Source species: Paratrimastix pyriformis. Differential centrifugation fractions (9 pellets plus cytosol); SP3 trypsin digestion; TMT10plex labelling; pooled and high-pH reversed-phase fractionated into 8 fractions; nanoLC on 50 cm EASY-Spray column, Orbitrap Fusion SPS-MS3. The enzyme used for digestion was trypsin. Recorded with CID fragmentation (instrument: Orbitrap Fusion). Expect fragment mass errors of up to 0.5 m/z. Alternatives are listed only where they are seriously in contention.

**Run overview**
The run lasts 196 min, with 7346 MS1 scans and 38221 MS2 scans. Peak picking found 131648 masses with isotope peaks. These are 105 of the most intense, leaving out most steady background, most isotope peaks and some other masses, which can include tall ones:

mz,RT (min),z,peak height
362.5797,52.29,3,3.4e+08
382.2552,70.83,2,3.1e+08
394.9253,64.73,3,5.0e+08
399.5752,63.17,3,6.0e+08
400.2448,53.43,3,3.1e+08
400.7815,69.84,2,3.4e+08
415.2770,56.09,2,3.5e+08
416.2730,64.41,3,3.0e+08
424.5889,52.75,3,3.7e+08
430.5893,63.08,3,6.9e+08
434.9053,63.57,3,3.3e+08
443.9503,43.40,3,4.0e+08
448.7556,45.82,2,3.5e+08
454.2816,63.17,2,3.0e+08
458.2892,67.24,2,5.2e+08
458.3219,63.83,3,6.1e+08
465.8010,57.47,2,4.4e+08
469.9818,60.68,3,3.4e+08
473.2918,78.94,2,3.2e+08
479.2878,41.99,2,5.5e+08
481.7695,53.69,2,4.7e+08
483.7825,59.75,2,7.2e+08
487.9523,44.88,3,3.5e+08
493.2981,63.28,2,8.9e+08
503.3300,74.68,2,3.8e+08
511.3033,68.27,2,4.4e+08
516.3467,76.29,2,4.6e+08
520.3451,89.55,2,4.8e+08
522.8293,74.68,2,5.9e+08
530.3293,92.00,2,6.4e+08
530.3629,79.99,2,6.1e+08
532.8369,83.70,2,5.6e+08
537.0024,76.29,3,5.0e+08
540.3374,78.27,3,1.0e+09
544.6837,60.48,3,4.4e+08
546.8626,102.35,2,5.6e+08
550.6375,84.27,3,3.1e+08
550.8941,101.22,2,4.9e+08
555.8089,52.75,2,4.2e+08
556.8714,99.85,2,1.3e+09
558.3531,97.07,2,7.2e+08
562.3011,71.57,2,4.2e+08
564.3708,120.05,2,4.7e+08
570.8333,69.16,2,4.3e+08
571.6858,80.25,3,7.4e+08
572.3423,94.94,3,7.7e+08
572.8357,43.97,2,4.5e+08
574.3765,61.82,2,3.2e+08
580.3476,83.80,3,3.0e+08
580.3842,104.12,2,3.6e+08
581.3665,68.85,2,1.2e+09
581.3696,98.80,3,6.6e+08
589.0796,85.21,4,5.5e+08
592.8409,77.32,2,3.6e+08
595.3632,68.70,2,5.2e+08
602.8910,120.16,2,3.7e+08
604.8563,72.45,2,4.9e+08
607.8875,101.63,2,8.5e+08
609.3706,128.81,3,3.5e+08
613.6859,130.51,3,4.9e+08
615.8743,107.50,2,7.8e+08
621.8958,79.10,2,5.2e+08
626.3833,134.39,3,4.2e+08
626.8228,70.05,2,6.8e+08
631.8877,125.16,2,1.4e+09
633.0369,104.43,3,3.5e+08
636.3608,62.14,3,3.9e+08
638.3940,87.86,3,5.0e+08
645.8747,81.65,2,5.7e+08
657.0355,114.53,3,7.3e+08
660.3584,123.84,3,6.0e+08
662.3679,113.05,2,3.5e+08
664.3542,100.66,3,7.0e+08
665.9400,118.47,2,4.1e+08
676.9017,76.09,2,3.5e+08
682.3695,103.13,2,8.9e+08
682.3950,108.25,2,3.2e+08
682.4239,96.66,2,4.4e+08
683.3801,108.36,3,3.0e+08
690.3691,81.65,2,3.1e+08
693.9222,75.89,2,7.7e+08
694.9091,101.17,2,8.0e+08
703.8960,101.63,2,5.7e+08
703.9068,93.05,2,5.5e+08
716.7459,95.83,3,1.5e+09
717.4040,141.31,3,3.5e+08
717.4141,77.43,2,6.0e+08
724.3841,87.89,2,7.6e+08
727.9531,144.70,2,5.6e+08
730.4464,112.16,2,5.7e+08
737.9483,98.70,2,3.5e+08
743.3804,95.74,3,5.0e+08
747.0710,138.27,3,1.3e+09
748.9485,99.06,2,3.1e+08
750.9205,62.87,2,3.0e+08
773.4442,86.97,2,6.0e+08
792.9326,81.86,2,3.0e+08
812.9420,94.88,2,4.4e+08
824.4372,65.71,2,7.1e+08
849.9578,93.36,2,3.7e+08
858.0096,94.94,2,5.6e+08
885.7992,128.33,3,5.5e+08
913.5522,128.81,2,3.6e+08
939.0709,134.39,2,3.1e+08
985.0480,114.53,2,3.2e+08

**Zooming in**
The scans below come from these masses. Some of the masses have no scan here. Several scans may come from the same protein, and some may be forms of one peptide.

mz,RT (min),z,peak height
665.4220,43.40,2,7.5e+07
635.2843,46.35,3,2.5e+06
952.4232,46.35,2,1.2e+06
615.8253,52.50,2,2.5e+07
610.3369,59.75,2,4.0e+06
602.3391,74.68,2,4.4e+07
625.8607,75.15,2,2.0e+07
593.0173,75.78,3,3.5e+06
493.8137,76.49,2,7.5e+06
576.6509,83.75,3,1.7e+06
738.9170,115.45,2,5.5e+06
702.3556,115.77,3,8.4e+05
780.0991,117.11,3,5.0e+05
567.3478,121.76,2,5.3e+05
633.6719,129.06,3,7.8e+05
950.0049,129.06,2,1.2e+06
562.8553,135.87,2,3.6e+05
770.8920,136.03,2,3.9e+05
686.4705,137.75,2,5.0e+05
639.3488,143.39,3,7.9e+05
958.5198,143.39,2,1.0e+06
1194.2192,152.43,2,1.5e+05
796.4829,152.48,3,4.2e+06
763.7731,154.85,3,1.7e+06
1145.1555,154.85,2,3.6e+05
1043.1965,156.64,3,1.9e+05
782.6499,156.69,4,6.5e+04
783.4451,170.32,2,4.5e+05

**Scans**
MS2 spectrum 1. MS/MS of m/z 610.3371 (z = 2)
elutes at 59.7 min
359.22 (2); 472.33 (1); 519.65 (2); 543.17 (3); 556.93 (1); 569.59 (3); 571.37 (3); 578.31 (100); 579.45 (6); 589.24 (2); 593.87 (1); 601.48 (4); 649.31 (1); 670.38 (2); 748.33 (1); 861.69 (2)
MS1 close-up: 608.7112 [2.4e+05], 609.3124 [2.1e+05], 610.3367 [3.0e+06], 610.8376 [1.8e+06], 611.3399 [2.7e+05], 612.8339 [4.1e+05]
Explained peaks: 601.48 = prec-H2O^2+, 571.37 = b3, 670.38 = b4, 359.22 = b1, 472.33 = b2
Candidate: [+229.1629]-ELVVGGM[+15.9949]NR
P(correct): 0.90
Source protein: Lysine--tRNA ligase (PAPYR_3512, A0ABQ8UMQ7)

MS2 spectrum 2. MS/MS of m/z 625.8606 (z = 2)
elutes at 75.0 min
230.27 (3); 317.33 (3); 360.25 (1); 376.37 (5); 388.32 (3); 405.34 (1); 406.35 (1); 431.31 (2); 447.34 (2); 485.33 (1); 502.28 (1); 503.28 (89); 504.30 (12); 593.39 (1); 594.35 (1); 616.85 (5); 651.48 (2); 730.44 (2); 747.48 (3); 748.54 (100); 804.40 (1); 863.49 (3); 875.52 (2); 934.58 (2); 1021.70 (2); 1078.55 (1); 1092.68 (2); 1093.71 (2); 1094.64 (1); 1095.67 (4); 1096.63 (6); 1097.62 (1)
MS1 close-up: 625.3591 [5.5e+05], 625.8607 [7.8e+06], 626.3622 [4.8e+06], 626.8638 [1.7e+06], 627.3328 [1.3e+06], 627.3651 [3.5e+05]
Explained peaks: no assignments
Candidate: not identified

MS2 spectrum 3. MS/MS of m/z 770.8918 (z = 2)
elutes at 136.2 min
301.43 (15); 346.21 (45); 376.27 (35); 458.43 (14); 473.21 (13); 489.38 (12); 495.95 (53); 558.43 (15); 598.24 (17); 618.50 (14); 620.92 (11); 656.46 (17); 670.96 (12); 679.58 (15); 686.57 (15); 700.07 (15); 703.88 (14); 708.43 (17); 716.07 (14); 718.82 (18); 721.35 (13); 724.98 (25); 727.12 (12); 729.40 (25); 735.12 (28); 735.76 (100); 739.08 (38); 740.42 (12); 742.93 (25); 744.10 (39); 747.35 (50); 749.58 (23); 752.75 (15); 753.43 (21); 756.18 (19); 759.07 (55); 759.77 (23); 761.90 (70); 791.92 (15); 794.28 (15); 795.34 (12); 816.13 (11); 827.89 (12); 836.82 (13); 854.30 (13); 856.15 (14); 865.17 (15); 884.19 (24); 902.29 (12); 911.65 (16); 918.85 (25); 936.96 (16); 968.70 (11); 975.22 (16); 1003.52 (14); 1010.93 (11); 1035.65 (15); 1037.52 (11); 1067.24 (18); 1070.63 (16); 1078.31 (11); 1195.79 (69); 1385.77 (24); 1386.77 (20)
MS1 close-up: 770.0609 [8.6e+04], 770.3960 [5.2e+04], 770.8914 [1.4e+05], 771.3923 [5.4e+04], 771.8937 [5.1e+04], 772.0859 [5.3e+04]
Explained peaks: 761.90 = prec-H2O^2+, 1195.79 = b8, 747.35 = b5, 346.21 = y4, 729.40 = b5-H2O, 1070.63 = y9, 794.28 = y7, 618.50 = b4, 620.92 = y11^2+
Candidate: [+229.1629]-AGLFEFWDGGGR
P(correct): 0.90
Source protein: DNA-dependent protein kinase catalytic subunit (PAPYR_1873, A0ABQ8UT79)

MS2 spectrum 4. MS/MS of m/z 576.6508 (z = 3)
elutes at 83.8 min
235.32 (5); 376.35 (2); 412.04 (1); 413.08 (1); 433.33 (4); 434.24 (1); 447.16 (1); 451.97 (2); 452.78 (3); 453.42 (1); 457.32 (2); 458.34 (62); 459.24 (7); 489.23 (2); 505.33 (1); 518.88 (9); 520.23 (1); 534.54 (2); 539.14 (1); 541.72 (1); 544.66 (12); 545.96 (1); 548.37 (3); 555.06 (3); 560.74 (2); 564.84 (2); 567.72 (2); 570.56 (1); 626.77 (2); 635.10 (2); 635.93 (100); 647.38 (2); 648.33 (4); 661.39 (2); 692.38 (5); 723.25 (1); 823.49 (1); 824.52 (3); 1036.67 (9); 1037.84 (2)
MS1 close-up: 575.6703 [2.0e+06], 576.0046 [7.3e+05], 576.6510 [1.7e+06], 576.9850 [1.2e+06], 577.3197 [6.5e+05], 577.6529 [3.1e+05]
Explained peaks: 635.93 = y9^2+, 458.34 = b2, 1036.67 = y7, 518.88 = y7^2+, 459.24 = b2 isotope, 692.38 = b4, 433.33 = y2, 648.33 = b9^2+, 548.37 = y3, 452.78 = b6^2+, 824.52 = y5, 376.35 = y1, 534.54 = b7^2+, 1037.84 = y7 isotope, 434.24 = y2 isotope
Candidate: [+229.1629]-IDPHPDYLDGK[+229.1629]
P(correct): 0.99
Source protein: Intraflagellar transport protein 56 (PAPYR_3056, A0ABQ8URU3)

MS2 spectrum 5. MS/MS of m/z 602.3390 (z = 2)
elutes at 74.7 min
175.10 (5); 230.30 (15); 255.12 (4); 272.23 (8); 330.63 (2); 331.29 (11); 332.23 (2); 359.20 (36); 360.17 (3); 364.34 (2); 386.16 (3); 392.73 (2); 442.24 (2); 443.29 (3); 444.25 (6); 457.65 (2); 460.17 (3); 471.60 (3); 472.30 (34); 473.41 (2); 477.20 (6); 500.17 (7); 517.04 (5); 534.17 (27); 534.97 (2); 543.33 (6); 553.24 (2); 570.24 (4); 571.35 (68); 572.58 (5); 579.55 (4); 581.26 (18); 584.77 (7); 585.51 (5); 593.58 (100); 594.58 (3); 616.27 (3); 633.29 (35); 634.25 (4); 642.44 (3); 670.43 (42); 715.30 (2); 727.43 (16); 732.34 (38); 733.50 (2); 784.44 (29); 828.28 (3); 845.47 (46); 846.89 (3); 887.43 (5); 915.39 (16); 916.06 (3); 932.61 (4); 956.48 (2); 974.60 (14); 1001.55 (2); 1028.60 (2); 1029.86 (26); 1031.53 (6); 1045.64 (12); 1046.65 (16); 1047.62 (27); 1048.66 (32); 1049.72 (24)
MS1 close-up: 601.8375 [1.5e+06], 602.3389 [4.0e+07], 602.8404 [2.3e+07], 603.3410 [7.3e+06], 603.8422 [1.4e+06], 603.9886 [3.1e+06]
Compared with scan 1, the neutral mass is about 16.00 Da lighter. The peaks in common include scan 1's b1, b2, b3 and b4.
Explained peaks: 593.58 = prec-H2O^2+, 571.35 = b3, 845.47 = y8, 670.43 = b4, 732.34 = y7, 359.20 = b1, 633.29 = y6, 472.30 = b2, 784.44 = b6, 534.17 = y5, 727.43 = b5, 915.39 = b7, 331.29 = a1, 444.25 = a2, 543.33 = a3, 477.20 = y4, 175.10 = y1, 634.25 = y6 isotope, 460.17 = y4-NH3, 616.27 = y6-NH3, 642.44 = a4, 360.17 = b1 isotope, 733.50 = y7 isotope, 534.97 = y5 isotope, 1001.55 = a8, 473.41 = b2 isotope, 553.24 = b3-H2O, 715.30 = y7-NH3
Candidate: [+229.1629]-ELVVGGMNR
P(correct): 0.99
Source protein: Lysine--tRNA ligase (PAPYR_3512, A0ABQ8UMQ7)

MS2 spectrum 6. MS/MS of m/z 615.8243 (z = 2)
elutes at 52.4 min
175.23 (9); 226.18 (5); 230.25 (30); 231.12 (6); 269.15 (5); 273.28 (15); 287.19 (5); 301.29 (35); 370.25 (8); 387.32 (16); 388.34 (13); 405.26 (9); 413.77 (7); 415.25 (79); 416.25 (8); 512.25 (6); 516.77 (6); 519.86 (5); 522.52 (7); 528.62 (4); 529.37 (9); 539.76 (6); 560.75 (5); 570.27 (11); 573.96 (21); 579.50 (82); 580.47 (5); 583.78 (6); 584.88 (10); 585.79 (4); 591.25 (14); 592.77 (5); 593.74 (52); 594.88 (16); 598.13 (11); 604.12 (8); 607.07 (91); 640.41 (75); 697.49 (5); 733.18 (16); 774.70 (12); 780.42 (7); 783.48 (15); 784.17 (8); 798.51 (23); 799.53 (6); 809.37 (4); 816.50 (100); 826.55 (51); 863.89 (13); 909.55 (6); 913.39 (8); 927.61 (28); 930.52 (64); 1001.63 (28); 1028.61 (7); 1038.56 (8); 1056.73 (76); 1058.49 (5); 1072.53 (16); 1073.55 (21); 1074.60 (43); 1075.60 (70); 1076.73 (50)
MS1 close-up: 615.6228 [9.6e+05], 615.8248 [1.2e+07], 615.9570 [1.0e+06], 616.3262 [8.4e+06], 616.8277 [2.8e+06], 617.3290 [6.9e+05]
Explained peaks: 816.50 = y6, 607.07 = prec-H2O^2+, 415.25 = b2, 1056.73 = b7, 640.41 = b4, 930.52 = y7, 826.55 = b5, 301.29 = b1, 927.61 = b6, 798.51 = y6-H2O or a5, 387.32 = a2 or y3-H2O, 273.28 = a1, 591.25 = y4, 405.26 = y3, 175.23 = y1, 416.25 = b2 isotope, 1038.56 = b7-H2O, 1028.61 = a7, 512.25 = b3, 909.55 = b6-H2O
Candidate: [+229.1629]-ANPQWTER
P(correct): 0.99
Source protein: Lysine--tRNA ligase (PAPYR_3512, A0ABQ8UMQ7)

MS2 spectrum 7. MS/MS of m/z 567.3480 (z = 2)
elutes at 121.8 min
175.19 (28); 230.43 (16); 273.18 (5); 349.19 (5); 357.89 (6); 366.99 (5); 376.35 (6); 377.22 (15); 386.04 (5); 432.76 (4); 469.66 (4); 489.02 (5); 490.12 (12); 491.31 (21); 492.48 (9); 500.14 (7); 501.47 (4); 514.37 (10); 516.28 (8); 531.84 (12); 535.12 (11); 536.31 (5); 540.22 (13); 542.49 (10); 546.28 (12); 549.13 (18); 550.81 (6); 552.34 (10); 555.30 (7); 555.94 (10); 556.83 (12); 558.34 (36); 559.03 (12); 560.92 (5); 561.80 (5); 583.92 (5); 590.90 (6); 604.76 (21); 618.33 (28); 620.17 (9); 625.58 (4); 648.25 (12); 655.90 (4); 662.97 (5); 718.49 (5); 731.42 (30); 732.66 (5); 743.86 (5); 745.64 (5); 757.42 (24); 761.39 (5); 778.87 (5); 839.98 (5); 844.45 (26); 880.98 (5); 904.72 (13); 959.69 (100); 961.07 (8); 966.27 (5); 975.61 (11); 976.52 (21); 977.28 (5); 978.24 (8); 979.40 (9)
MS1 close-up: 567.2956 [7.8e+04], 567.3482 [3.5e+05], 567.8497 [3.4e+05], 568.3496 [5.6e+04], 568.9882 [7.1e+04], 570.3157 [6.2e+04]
Explained peaks: 959.69 = b6, 558.34 = prec-H2O^2+, 731.42 = b4, 618.33 = b3, 175.19 = y1, 844.45 = b5, 757.42 = y6, 377.22 = b1, 516.28 = y4, 349.19 = a1
Candidate: [+229.1629]-FLQLLDR
P(correct): 0.75
Source protein: Uncharacterized protein (PAPYR_9111, A0ABQ8UE13), if the peptide is right

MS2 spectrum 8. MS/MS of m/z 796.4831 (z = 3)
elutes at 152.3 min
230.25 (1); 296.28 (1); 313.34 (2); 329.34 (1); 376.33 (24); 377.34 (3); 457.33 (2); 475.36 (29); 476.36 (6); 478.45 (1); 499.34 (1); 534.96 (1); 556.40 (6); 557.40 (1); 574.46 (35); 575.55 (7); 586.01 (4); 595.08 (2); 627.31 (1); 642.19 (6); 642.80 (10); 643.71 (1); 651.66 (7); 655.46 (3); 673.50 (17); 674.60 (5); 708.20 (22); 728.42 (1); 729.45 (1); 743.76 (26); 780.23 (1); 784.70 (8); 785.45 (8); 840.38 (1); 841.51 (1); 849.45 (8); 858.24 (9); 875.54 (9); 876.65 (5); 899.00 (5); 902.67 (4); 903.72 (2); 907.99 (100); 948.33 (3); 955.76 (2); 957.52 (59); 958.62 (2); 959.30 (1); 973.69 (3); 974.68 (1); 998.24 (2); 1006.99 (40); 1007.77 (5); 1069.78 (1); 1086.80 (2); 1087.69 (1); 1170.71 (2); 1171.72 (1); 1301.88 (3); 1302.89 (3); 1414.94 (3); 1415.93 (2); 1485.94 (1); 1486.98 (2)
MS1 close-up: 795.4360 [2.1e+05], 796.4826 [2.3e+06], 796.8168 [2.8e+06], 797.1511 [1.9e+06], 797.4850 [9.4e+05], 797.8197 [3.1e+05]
Explained peaks: 907.99 = b16^2+, 957.52 = b17^2+, 1006.99 = b18^2+, 574.46 = y3, 475.36 = y2, 743.76 = b13^2+, 376.33 = y1, 708.20 = b12^2+, 673.50 = y4, 642.80 = b11-H2O^2+ or b11-NH3^2+, 858.24 = b15^2+, 875.54 = b7, 849.45 = b15-H2O^2+ or b15-NH3^2+, 651.66 = b11^2+, 575.55 = y3 isotope, 476.36 = y2 isotope, 674.60 = y4 isotope, 876.65 = b7 isotope, 586.01 = b10-H2O^2+, 902.67 = y6, 1301.88 = b11, 1302.89 = b11 isotope, 377.34 = y1 isotope, 973.69 = y7, 1414.94 = b12, 655.46 = y4-H2O, 457.33 = y2-H2O, 903.72 = y6 isotope, 974.68 = y7 isotope
Candidate: [+229.1629]-VGIGATFPESILATQVVVK[+229.1629]
P(correct): 0.99
Source protein: AP-2 complex subunit mu (PAPYR_3855, A0ABQ8ULR8)

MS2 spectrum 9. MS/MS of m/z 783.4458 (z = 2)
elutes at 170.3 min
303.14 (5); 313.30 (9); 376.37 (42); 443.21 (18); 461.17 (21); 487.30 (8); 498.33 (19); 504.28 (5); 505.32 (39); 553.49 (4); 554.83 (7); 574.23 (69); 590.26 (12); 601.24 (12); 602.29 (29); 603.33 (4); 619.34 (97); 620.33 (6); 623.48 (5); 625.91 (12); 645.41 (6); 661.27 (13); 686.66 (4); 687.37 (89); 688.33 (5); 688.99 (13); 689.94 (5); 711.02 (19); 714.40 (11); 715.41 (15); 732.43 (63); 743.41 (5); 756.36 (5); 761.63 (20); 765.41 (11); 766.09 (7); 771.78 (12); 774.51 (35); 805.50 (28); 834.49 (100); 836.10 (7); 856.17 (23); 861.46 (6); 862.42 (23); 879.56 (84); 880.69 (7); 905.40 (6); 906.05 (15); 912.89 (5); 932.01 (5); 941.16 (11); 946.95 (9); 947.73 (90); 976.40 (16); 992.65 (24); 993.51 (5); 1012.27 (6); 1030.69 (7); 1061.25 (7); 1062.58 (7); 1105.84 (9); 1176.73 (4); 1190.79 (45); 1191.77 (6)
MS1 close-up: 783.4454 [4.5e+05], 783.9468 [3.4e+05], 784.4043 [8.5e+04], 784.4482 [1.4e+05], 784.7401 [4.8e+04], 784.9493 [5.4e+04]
Explained peaks: 834.49 = b7, 619.34 = y3, 947.73 = b8, 687.37 = b6, 879.56 = y5, 574.23 = b5, 732.43 = y4, 1190.79 = b10, 376.37 = y1, 505.32 = y2, 774.51 = prec-H2O^2+, 602.29 = y3-NH3, 992.65 = y6, 862.42 = y5-NH3, 461.17 = b4, 443.21 = b4-H2O, 715.41 = y4-NH3, 688.99 = y10^2+, 714.40 = y4-H2O, 1105.84 = y7, 487.30 = y2-H2O, 880.69 = y5 isotope, 861.46 = y5-H2O, 620.33 = y3 isotope, 1191.77 = b10 isotope, 303.14 = b2, 688.33 = b6 isotope, 993.51 = y6 isotope, 1176.73 = y8, 553.49 = y7^2+, 603.33 = y3-NH3 isotope
Candidate: [+42.0106]-M[+15.9949]ISALLFLNEK[+229.1629]
P(correct): 0.99
Source protein: AP-2 complex subunit mu (PAPYR_3855, A0ABQ8ULR8)

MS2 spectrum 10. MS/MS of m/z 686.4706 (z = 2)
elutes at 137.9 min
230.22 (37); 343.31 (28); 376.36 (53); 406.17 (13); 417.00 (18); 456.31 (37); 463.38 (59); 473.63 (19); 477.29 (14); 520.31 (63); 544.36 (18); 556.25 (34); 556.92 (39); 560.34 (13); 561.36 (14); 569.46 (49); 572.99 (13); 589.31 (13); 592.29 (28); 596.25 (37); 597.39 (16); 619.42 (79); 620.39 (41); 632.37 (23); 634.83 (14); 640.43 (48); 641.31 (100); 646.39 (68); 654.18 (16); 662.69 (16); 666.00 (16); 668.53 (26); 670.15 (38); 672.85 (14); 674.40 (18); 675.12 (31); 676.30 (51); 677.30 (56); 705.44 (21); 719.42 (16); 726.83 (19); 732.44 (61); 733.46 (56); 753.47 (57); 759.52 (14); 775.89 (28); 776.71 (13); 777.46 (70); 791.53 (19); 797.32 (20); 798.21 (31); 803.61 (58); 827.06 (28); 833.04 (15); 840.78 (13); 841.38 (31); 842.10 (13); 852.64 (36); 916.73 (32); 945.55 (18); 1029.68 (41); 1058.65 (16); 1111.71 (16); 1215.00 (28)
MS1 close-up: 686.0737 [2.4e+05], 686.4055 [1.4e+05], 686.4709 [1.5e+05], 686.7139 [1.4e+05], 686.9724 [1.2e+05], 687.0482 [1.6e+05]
Explained peaks: 619.42 = y4, 520.31 = y3, 732.44 = y5, 463.38 = y2, 803.61 = y6, 753.47 = b5, 677.30 = prec-H2O^2+, 376.36 = y1, 569.46 = b3, 640.43 = b4, 620.39 = y4 isotope, 1029.68 = y8, 456.31 = b2, 852.64 = b6, 916.73 = y7, 343.31 = b1
Candidate: [+229.1629]-ILLAIVGSK[+229.1629]
P(correct): 0.99
Source protein: Protein YIF1 (PAPYR_3944, A0ABQ8UNL5)

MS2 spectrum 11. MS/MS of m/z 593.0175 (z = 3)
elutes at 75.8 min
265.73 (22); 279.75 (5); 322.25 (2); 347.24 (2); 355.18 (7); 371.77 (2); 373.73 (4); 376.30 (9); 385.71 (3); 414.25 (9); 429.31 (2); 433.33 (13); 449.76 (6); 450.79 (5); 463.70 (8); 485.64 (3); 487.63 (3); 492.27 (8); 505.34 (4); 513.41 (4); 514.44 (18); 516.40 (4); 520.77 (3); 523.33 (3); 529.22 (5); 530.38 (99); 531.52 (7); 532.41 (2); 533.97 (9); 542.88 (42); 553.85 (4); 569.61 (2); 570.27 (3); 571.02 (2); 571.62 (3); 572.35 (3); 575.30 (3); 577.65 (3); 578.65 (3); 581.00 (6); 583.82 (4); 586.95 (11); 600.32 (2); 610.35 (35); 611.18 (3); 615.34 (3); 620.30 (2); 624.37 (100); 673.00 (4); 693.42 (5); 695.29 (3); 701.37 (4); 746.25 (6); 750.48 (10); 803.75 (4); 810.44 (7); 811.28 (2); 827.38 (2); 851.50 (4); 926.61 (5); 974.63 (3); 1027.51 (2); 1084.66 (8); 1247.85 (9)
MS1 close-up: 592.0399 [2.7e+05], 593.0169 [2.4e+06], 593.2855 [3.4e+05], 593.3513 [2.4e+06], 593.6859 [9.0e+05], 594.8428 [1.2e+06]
Explained peaks: 624.37 = b10^2+, 530.38 = y3, 542.88 = b9^2+, 610.35 = y10^2+, 265.73 = y3^2+, 514.44 = b8^2+, 433.33 = y2, 586.95 = prec-H2O^3+, 750.48 = y5, 376.30 = y1, 533.97 = b9-H2O^2+, 1247.85 = b10, 414.25 = b6^2+, 463.70 = b7^2+, 1084.66 = b9, 531.52 = y3 isotope, 693.42 = y4, 926.61 = b7, 851.50 = y6, 673.00 = b11^2+, 701.37 = b12^2+, 553.85 = y9^2+, 347.24 = y4^2+
Candidate: [+229.1629]-RGDIVGVTGYPGK[+229.1629]
P(correct): 0.99
Source protein: Lysine--tRNA ligase (PAPYR_3512, A0ABQ8UMQ7)

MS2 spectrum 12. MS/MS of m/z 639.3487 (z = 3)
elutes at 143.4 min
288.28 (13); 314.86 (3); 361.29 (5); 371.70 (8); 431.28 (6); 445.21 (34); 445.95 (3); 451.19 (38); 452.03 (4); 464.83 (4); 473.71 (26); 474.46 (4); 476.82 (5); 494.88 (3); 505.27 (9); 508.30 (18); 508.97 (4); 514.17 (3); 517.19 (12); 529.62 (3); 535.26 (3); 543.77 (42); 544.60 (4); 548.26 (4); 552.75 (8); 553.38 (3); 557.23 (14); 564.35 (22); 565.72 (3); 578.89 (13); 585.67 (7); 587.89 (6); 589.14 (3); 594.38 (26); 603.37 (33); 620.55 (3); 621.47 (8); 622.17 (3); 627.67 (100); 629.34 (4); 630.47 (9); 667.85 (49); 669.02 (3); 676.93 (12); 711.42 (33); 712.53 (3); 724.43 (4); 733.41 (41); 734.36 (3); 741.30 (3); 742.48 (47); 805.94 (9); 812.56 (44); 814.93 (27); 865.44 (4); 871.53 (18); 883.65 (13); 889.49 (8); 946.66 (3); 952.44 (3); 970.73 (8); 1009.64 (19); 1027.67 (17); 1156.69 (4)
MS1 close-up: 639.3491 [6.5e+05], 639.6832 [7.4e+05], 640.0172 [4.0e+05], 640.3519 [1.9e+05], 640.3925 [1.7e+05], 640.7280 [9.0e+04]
Explained peaks: 667.85 = b11-H2O^2+, 742.48 = b5, 812.56 = y6, 543.77 = b9-H2O^2+, 733.41 = b12^2+, 451.19 = y3, 603.37 = b10^2+, 711.42 = y5, 814.93 = b13^2+, 594.38 = b10-H2O^2+, 473.71 = b7^2+, 564.35 = y4, 1009.64 = y9-H2O, 871.53 = b14^2+ or b6-H2O, 508.30 = b8-H2O^2+, 1027.67 = y9, 557.23 = b3, 578.89 = y10-H2O^2+, 883.65 = y7, 288.28 = y2, 676.93 = b11^2+, 517.19 = b8^2+, 505.27 = y9-H2O^2+, 805.94 = b13-H2O^2+, 552.75 = b9^2+, 970.73 = y8, 889.49 = b6, 587.89 = y10^2+, 361.29 = b1, 452.03 = y3 isotope, 1156.69 = y10-H2O, 946.66 = b7, 712.53 = y5 isotope
Candidate: [+229.1629]-MPVANFGSATFLYIR
P(correct): 0.99
Source protein: AP-2 complex subunit mu (PAPYR_3855, A0ABQ8ULR8)

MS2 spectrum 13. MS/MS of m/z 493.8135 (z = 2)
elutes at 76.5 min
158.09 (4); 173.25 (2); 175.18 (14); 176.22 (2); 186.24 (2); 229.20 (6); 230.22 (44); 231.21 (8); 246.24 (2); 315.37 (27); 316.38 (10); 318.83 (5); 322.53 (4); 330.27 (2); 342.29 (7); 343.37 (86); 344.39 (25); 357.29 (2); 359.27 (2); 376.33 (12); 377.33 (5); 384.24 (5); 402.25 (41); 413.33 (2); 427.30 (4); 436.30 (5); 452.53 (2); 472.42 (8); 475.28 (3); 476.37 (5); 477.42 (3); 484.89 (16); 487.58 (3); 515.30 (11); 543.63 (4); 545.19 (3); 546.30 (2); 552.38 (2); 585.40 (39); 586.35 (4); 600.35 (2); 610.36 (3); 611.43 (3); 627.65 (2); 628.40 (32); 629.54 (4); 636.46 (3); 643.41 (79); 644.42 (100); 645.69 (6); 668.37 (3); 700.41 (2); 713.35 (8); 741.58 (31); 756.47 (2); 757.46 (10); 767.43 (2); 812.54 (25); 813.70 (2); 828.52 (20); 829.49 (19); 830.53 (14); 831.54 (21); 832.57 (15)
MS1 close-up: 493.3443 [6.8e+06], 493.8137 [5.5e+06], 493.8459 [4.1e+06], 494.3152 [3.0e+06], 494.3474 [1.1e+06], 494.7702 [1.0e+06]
Explained peaks: 402.25 = b2, 585.40 = y5, 628.40 = b4, 741.58 = b5, 812.54 = b6, 484.89 = prec-H2O^2+, 175.18 = y1, 515.30 = b3, 472.42 = y4, 229.20 = y2-NH3, 384.24 = b2-H2O, 586.35 = y5 isotope, 158.09 = y1-NH3, 629.54 = b4 isotope, 610.36 = b4-H2O, 359.27 = y3, 700.41 = y6, 813.70 = b6 isotope, 246.24 = y2
Candidate: [+229.1629]-GDIILAR
P(correct): 0.95
Source protein: AP-2 complex subunit mu (PAPYR_3855, A0ABQ8ULR8)

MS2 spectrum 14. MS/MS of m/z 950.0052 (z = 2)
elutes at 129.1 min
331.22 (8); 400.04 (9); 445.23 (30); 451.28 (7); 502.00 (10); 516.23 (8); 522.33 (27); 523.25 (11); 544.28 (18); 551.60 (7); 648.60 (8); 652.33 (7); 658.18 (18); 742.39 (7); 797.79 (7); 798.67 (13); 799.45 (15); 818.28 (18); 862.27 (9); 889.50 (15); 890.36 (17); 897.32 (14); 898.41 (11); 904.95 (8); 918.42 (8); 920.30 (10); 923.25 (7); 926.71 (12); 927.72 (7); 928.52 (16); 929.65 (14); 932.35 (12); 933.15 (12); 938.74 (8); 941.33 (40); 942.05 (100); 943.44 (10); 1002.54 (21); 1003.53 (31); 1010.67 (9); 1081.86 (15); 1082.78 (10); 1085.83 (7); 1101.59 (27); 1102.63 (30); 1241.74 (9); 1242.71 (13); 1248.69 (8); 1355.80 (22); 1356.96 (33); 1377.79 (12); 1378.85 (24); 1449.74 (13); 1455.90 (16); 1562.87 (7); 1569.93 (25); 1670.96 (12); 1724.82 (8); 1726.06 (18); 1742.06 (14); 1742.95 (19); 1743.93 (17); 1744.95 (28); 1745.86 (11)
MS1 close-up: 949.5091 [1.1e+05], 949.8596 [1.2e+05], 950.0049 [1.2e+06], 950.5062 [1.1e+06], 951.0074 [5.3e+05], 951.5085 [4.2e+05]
Explained peaks: 941.33 = prec-H2O^2+, 445.23 = b2, 1101.59 = b8, 522.33 = y4, 1355.80 = y11, 1002.54 = b7, 658.18 = b4, 544.28 = b3, 818.28 = b5, 1081.86 = y9, 889.50 = b6, 897.32 = y7, 798.67 = y6, 1377.79 = b10, 523.25 = y4 isotope, 1082.78 = y9 isotope, 1241.74 = y10, 1010.67 = y8, 1724.82 = b13, 516.23 = a3, 331.22 = b1, 1248.69 = b9, 451.28 = y3
Candidate: [+229.1629]-TNVNC[+57.0215]ALVFEALYR
P(correct): 0.99
Source protein: AP-2 complex subunit mu (PAPYR_3855, A0ABQ8ULR8)

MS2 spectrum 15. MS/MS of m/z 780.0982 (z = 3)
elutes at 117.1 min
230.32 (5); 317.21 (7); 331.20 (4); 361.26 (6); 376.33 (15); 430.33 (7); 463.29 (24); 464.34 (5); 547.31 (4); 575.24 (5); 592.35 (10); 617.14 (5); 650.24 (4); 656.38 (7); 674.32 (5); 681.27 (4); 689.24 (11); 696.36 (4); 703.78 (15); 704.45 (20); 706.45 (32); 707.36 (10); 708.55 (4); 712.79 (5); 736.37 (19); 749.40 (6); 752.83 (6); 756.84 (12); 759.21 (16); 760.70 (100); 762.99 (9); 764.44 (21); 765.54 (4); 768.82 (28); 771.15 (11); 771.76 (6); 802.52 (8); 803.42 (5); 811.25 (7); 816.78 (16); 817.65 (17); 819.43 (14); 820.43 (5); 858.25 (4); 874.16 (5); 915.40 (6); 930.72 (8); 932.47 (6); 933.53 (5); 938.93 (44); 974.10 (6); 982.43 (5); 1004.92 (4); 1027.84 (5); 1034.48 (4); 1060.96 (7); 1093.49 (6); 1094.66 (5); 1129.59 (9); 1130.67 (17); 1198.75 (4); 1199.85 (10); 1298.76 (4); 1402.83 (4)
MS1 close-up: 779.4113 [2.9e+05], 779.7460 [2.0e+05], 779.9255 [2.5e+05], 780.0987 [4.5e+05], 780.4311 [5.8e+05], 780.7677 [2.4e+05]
Explained peaks: 760.70 = b11^2+, 938.93 = b14^2+, 706.45 = y4, 768.82 = y11^2+, 463.29 = y2, 816.78 = b12^2+, 703.78 = b10^2+, 376.33 = y1, 819.43 = y5, 592.35 = y3, 707.36 = y4 isotope, 930.72 = b6, 656.38 = b4-H2O, 1093.49 = b7, 932.47 = y6, 674.32 = b4, 820.43 = y5 isotope, 1094.66 = b7 isotope, 464.34 = y2 isotope, 331.20 = b1
Candidate: [+229.1629]-TPFVQQYGQQLINESK[+229.1629]
P(correct): 0.99
Source protein: Protein YIF1 (PAPYR_3944, A0ABQ8UNL5)

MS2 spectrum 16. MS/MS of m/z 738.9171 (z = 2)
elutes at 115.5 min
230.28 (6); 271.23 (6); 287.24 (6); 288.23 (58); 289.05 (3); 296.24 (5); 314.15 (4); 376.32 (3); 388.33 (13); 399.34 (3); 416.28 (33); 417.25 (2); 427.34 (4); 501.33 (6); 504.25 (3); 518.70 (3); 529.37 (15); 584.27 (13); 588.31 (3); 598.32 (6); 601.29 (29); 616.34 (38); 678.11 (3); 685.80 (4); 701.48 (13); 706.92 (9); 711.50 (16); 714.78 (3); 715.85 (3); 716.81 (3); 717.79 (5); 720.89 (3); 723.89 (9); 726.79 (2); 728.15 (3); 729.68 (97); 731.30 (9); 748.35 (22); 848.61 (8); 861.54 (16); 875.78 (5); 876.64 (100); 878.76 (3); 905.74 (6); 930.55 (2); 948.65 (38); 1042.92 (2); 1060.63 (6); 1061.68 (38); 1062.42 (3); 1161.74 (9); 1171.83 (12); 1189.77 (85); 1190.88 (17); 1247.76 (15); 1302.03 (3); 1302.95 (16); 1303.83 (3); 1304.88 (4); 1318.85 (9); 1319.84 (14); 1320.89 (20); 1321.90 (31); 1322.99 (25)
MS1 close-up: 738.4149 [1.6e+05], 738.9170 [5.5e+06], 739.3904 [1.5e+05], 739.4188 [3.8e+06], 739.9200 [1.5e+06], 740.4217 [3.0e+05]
Explained peaks: 876.64 = b6, 1189.77 = b9, 288.23 = y2, 1061.68 = y9, 616.34 = b4, 948.65 = y8, 416.28 = b2, 601.29 = y5, 748.35 = y6, 1302.95 = b10, 861.54 = y7, 711.50 = b5-H2O, 529.37 = b3, 584.27 = y5-NH3, 701.48 = a5, 388.33 = a2, 1171.83 = b9-H2O, 731.30 = y6-NH3, 1161.74 = a9, 848.61 = a6, 1060.63 = b8, 598.32 = b4-H2O, 501.33 = a3, 287.24 = b1, 271.23 = y2-NH3, 1303.83 = b10 isotope, 588.31 = a4, 504.25 = y4, 930.55 = y8-H2O
Candidate: [+229.1629]-GELSIFPSEIR
P(correct): 0.99
Source protein: Lysine--tRNA ligase (PAPYR_3512, A0ABQ8UMQ7)

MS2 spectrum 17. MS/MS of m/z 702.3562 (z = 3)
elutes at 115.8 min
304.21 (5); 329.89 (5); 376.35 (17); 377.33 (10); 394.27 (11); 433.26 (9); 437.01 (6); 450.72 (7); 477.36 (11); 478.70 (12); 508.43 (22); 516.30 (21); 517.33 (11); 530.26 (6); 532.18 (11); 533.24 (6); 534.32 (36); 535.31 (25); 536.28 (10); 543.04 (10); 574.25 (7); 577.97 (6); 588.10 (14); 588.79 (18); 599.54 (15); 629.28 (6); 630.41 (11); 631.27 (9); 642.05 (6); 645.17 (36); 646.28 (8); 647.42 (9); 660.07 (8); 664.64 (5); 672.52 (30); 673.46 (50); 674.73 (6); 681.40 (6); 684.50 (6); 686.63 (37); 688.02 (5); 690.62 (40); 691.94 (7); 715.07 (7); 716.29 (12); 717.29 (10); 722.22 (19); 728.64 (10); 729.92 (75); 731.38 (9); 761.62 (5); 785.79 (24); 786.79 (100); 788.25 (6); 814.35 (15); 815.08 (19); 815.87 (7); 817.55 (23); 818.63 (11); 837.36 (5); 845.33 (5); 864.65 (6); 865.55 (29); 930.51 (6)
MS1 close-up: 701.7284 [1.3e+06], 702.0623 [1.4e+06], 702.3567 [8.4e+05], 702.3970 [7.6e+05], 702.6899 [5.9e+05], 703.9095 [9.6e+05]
Explained peaks: 645.17 = y5, 817.55 = y7, 508.43 = b6^2+, 588.10 = b7^2+, 716.29 = y6, 818.63 = y7 isotope, 532.18 = y4, 630.41 = a3, 394.27 = b4^2+, 433.26 = y3, 646.28 = y5 isotope, 450.72 = b5^2+, 530.26 = b2, 788.25 = y13^2+, 930.51 = y8, 304.21 = y2
Candidate: [+229.1629]-YHQELDC[+57.0215]LTALVEER
P(correct): 0.99
Source protein: Uncharacterized protein (PAPYR_5674, A0ABQ8UP38)

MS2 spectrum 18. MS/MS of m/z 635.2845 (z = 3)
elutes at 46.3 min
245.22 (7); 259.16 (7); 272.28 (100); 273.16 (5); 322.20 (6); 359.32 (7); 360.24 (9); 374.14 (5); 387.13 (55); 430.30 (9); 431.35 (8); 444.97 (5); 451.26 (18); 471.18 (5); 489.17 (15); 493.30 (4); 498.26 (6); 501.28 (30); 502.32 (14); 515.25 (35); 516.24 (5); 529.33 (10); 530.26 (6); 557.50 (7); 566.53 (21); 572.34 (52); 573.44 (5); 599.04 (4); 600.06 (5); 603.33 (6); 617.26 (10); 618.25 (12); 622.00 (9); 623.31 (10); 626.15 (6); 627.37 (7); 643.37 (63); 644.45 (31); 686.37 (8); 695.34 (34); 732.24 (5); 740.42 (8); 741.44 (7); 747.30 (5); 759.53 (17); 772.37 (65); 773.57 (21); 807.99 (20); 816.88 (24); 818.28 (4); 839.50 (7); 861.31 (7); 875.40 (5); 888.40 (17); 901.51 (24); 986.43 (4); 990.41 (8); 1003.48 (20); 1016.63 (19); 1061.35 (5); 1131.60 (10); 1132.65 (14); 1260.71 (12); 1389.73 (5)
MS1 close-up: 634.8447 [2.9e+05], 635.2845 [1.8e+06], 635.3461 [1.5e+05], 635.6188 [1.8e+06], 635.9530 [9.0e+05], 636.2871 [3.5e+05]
Explained peaks: 272.28 = y2, 772.37 = b6, 643.37 = b5, 387.13 = y3, 572.34 = b4, 515.25 = y4, 695.34 = b11^2+, 501.28 = b3, 816.88 = b13^2+, 901.51 = b7, 566.53 = b9^2+, 1003.48 = y8, 807.99 = b13-H2O^2+, 1016.63 = b8, 451.26 = b7^2+, 759.53 = b12^2+, 888.40 = y7, 1132.65 = y9, 1260.71 = b10, 1131.60 = b9, 622.00 = b10-H2O^2+, 430.30 = b2, 686.37 = b11-H2O^2+, 359.32 = b1, 627.37 = y5-NH3, 498.26 = y4-NH3, 573.44 = b4 isotope, 444.97 = y7^2+, 1389.73 = b11, 516.24 = y4 isotope, 986.43 = y8-NH3, 493.30 = y8-H2O^2+
Candidate: [+229.1629]-EAAAAEEDDEEQDPR
P(correct): 0.99
Source protein: Lysine--tRNA ligase (PAPYR_3512, A0ABQ8UMQ7)

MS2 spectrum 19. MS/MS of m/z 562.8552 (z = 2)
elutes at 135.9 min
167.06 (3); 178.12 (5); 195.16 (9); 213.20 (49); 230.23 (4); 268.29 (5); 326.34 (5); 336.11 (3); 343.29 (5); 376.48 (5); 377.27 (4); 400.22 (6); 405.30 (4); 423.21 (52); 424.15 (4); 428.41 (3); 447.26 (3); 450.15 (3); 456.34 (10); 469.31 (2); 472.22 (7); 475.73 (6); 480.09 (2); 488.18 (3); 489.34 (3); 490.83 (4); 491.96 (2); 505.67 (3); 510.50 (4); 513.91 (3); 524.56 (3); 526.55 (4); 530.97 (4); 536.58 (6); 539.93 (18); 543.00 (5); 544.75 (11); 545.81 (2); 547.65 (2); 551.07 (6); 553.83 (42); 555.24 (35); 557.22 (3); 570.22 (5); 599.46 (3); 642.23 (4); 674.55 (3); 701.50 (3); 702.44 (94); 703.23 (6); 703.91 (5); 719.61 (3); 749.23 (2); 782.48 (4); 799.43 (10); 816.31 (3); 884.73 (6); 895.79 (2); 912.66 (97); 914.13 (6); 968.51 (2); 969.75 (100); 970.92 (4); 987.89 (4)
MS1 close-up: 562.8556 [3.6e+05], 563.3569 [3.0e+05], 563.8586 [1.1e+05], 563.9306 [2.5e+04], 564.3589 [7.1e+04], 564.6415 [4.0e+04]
Explained peaks: 969.75 = b7, 912.66 = b6, 702.44 = b4, 423.21 = y4, 213.20 = y2, 553.83 = prec-H2O^2+, 555.24 = b3, 799.43 = b5, 456.34 = b2, 195.16 = y2-H2O, 570.22 = y5, 343.29 = b1, 782.48 = y7, 970.92 = b7 isotope, 424.15 = y4 isotope, 428.41 = a2
Candidate: [+229.1629]-LLVFPIGH
P(correct): 0.99
Source protein: Protein YIF1 (PAPYR_3944, A0ABQ8UNL5)

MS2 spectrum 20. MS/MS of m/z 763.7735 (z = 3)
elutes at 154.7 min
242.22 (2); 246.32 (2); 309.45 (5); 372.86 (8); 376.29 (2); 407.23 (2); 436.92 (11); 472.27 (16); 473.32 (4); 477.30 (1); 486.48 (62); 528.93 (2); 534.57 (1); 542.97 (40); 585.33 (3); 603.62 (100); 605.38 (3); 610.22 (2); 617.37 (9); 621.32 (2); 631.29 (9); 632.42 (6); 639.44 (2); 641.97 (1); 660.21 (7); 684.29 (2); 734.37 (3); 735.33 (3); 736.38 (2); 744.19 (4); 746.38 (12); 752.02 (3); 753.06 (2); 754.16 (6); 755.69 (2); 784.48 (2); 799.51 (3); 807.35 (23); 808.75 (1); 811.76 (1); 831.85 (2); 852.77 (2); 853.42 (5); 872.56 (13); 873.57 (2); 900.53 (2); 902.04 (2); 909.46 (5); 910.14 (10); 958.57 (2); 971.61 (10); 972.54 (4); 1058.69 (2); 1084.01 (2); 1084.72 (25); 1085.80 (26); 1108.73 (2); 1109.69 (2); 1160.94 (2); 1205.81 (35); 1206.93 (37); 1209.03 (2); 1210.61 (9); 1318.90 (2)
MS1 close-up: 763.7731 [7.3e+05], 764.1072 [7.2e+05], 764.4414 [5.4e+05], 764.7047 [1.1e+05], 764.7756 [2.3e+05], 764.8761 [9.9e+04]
Explained peaks: 603.62 = y11^2+, 486.48 = b8^2+, 542.97 = b9^2+, 1205.81 = y11, 1084.72 = b9, 472.27 = y4, 872.56 = b7, 746.38 = b13^2+, 436.92 = b7^2+, 971.61 = b8, 631.29 = b5 or b11-H2O^2+, 660.21 = y12^2+, 473.32 = y4 isotope, 972.54 = b8 isotope, 799.51 = y7, 585.33 = y5, 873.57 = b7 isotope, 246.32 = y2, 1108.73 = y10
Candidate: [+229.1629]-SGEGALQVLPPLVDVIPEAR
P(correct): 0.99
Source protein: Intraflagellar transport protein 56 (PAPYR_3056, A0ABQ8URU3)

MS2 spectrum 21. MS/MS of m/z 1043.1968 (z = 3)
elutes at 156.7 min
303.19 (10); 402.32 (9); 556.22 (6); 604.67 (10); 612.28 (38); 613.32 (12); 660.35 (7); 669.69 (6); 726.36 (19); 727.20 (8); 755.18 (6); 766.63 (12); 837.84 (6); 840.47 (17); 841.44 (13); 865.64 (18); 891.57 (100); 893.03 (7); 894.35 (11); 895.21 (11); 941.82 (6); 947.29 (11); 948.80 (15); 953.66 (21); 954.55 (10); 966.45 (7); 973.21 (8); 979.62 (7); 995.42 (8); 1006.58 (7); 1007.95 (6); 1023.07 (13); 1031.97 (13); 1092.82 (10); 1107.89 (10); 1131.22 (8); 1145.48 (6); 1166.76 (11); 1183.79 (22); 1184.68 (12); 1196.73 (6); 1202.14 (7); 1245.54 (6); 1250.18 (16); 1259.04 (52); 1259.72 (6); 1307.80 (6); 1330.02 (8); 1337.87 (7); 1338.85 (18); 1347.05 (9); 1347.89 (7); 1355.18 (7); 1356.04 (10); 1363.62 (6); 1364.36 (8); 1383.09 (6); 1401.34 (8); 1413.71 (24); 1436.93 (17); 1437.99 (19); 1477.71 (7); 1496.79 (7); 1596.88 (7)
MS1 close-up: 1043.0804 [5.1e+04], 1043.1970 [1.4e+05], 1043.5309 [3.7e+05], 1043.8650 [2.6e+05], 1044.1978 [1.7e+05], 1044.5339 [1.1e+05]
Explained peaks: 891.57 = b13^2+, 1259.04 = b19^2+, 612.28 = y5, 1183.79 = y10, 953.66 = y8, 726.36 = y6, 1437.99 = b10 isotope, 865.64 = b5, 1436.93 = b10, 840.47 = y7, 1184.68 = y10 isotope, 766.63 = b4 or y13^2+, 613.32 = y5 isotope, 1166.76 = y10-NH3, 954.55 = y8 isotope, 303.19 = y2, 1107.89 = b7, 402.32 = y3, 1347.05 = y11, 973.21 = b14^2+, 727.20 = y6 isotope, 1337.87 = b9, 1596.88 = b11, 979.62 = b6, 1347.89 = y11 isotope
Candidate: [+229.1629]-FELFVNQTEVC[+57.0215]NAYTELNNPLVQR
P(correct): 0.99
Source protein: Lysine--tRNA ligase (PAPYR_3512, A0ABQ8UMQ7)

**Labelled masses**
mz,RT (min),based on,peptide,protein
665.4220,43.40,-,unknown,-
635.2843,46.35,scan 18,[+229.1629]-EAAAAEEDDEEQDPR,Lysine--tRNA ligase (A0ABQ8UMQ7)
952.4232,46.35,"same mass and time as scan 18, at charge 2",[+229.1629]-EAAAAEEDDEEQDPR,Lysine--tRNA ligase (A0ABQ8UMQ7)
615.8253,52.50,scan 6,[+229.1629]-ANPQWTER,Lysine--tRNA ligase (A0ABQ8UMQ7)
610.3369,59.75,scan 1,[+229.1629]-ELVVGGM[+15.9949]NR,Lysine--tRNA ligase (A0ABQ8UMQ7)
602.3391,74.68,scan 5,[+229.1629]-ELVVGGMNR,Lysine--tRNA ligase (A0ABQ8UMQ7)
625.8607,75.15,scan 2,unknown,-
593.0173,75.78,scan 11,[+229.1629]-RGDIVGVTGYPGK[+229.1629],Lysine--tRNA ligase (A0ABQ8UMQ7)
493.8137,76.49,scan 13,[+229.1629]-GDIILAR,AP-2 complex subunit mu (A0ABQ8ULR8)
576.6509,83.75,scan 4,[+229.1629]-IDPHPDYLDGK[+229.1629],Intraflagellar transport protein 56 (A0ABQ8URU3)
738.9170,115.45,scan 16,[+229.1629]-GELSIFPSEIR,Lysine--tRNA ligase (A0ABQ8UMQ7)
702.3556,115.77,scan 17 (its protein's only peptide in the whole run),[+229.1629]-YHQELDC[+57.0215]LTALVEER,Uncharacterized protein (A0ABQ8UP38) (rests on one peptide)
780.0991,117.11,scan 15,[+229.1629]-TPFVQQYGQQLINESK[+229.1629],Protein YIF1 (A0ABQ8UNL5)
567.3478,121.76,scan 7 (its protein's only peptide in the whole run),[+229.1629]-FLQLLDR (uncertain),"Uncharacterized protein (A0ABQ8UE13), if the peptide is right (rests on one peptide)"
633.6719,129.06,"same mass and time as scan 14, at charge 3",[+229.1629]-TNVNC[+57.0215]ALVFEALYR,AP-2 complex subunit mu (A0ABQ8ULR8)
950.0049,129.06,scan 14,[+229.1629]-TNVNC[+57.0215]ALVFEALYR,AP-2 complex subunit mu (A0ABQ8ULR8)
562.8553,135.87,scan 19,[+229.1629]-LLVFPIGH,Protein YIF1 (A0ABQ8UNL5)
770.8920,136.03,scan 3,[+229.1629]-AGLFEFWDGGGR,DNA-dependent protein kinase catalytic subunit (A0ABQ8UT79)
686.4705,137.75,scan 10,[+229.1629]-ILLAIVGSK[+229.1629],Protein YIF1 (A0ABQ8UNL5)
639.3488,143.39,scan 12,[+229.1629]-MPVANFGSATFLYIR,AP-2 complex subunit mu (A0ABQ8ULR8)
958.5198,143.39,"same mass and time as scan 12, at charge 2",[+229.1629]-MPVANFGSATFLYIR,AP-2 complex subunit mu (A0ABQ8ULR8)
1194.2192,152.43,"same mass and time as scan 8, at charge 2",[+229.1629]-VGIGATFPESILATQVVVK[+229.1629],AP-2 complex subunit mu (A0ABQ8ULR8)
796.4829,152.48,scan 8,[+229.1629]-VGIGATFPESILATQVVVK[+229.1629],AP-2 complex subunit mu (A0ABQ8ULR8)
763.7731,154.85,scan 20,[+229.1629]-SGEGALQVLPPLVDVIPEAR,Intraflagellar transport protein 56 (A0ABQ8URU3)
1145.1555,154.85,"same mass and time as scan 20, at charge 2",[+229.1629]-SGEGALQVLPPLVDVIPEAR,Intraflagellar transport protein 56 (A0ABQ8URU3)
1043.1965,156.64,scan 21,[+229.1629]-FELFVNQTEVC[+57.0215]NAYTELNNPLVQR,Lysine--tRNA ligase (A0ABQ8UMQ7)
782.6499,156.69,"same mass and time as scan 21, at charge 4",[+229.1629]-FELFVNQTEVC[+57.0215]NAYTELNNPLVQR,Lysine--tRNA ligase (A0ABQ8UMQ7)
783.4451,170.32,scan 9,[+42.0106]-M[+15.9949]ISALLFLNEK[+229.1629],AP-2 complex subunit mu (A0ABQ8ULR8)

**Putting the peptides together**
- Scans 1, 5, 6, 11, 16, 18 and 21: 6 peptides of Lysine--tRNA ligase (PAPYR_3512, A0ABQ8UMQ7). These scans cover residues 70-84, 186-198, 202-212, 311-319 and 492-523 of its 753 residues.
- Scans 4 and 20: 2 peptides of Intraflagellar transport protein 56 (PAPYR_3056, A0ABQ8URU3). These scans cover residues 277-296 and 499-509 of its 581 residues.
- Scans 8, 9, 12, 13 and 14: 5 peptides of AP-2 complex subunit mu (PAPYR_3855, A0ABQ8ULR8). These scans cover residues 1-18, 44-58, 70-83 and 299-317 of its 499 residues.
- Scans 10, 15 and 19: 3 peptides of Protein YIF1 (PAPYR_3944, A0ABQ8UNL5). These scans cover residues 62-77, 106-113 and 193-201 of its 295 residues.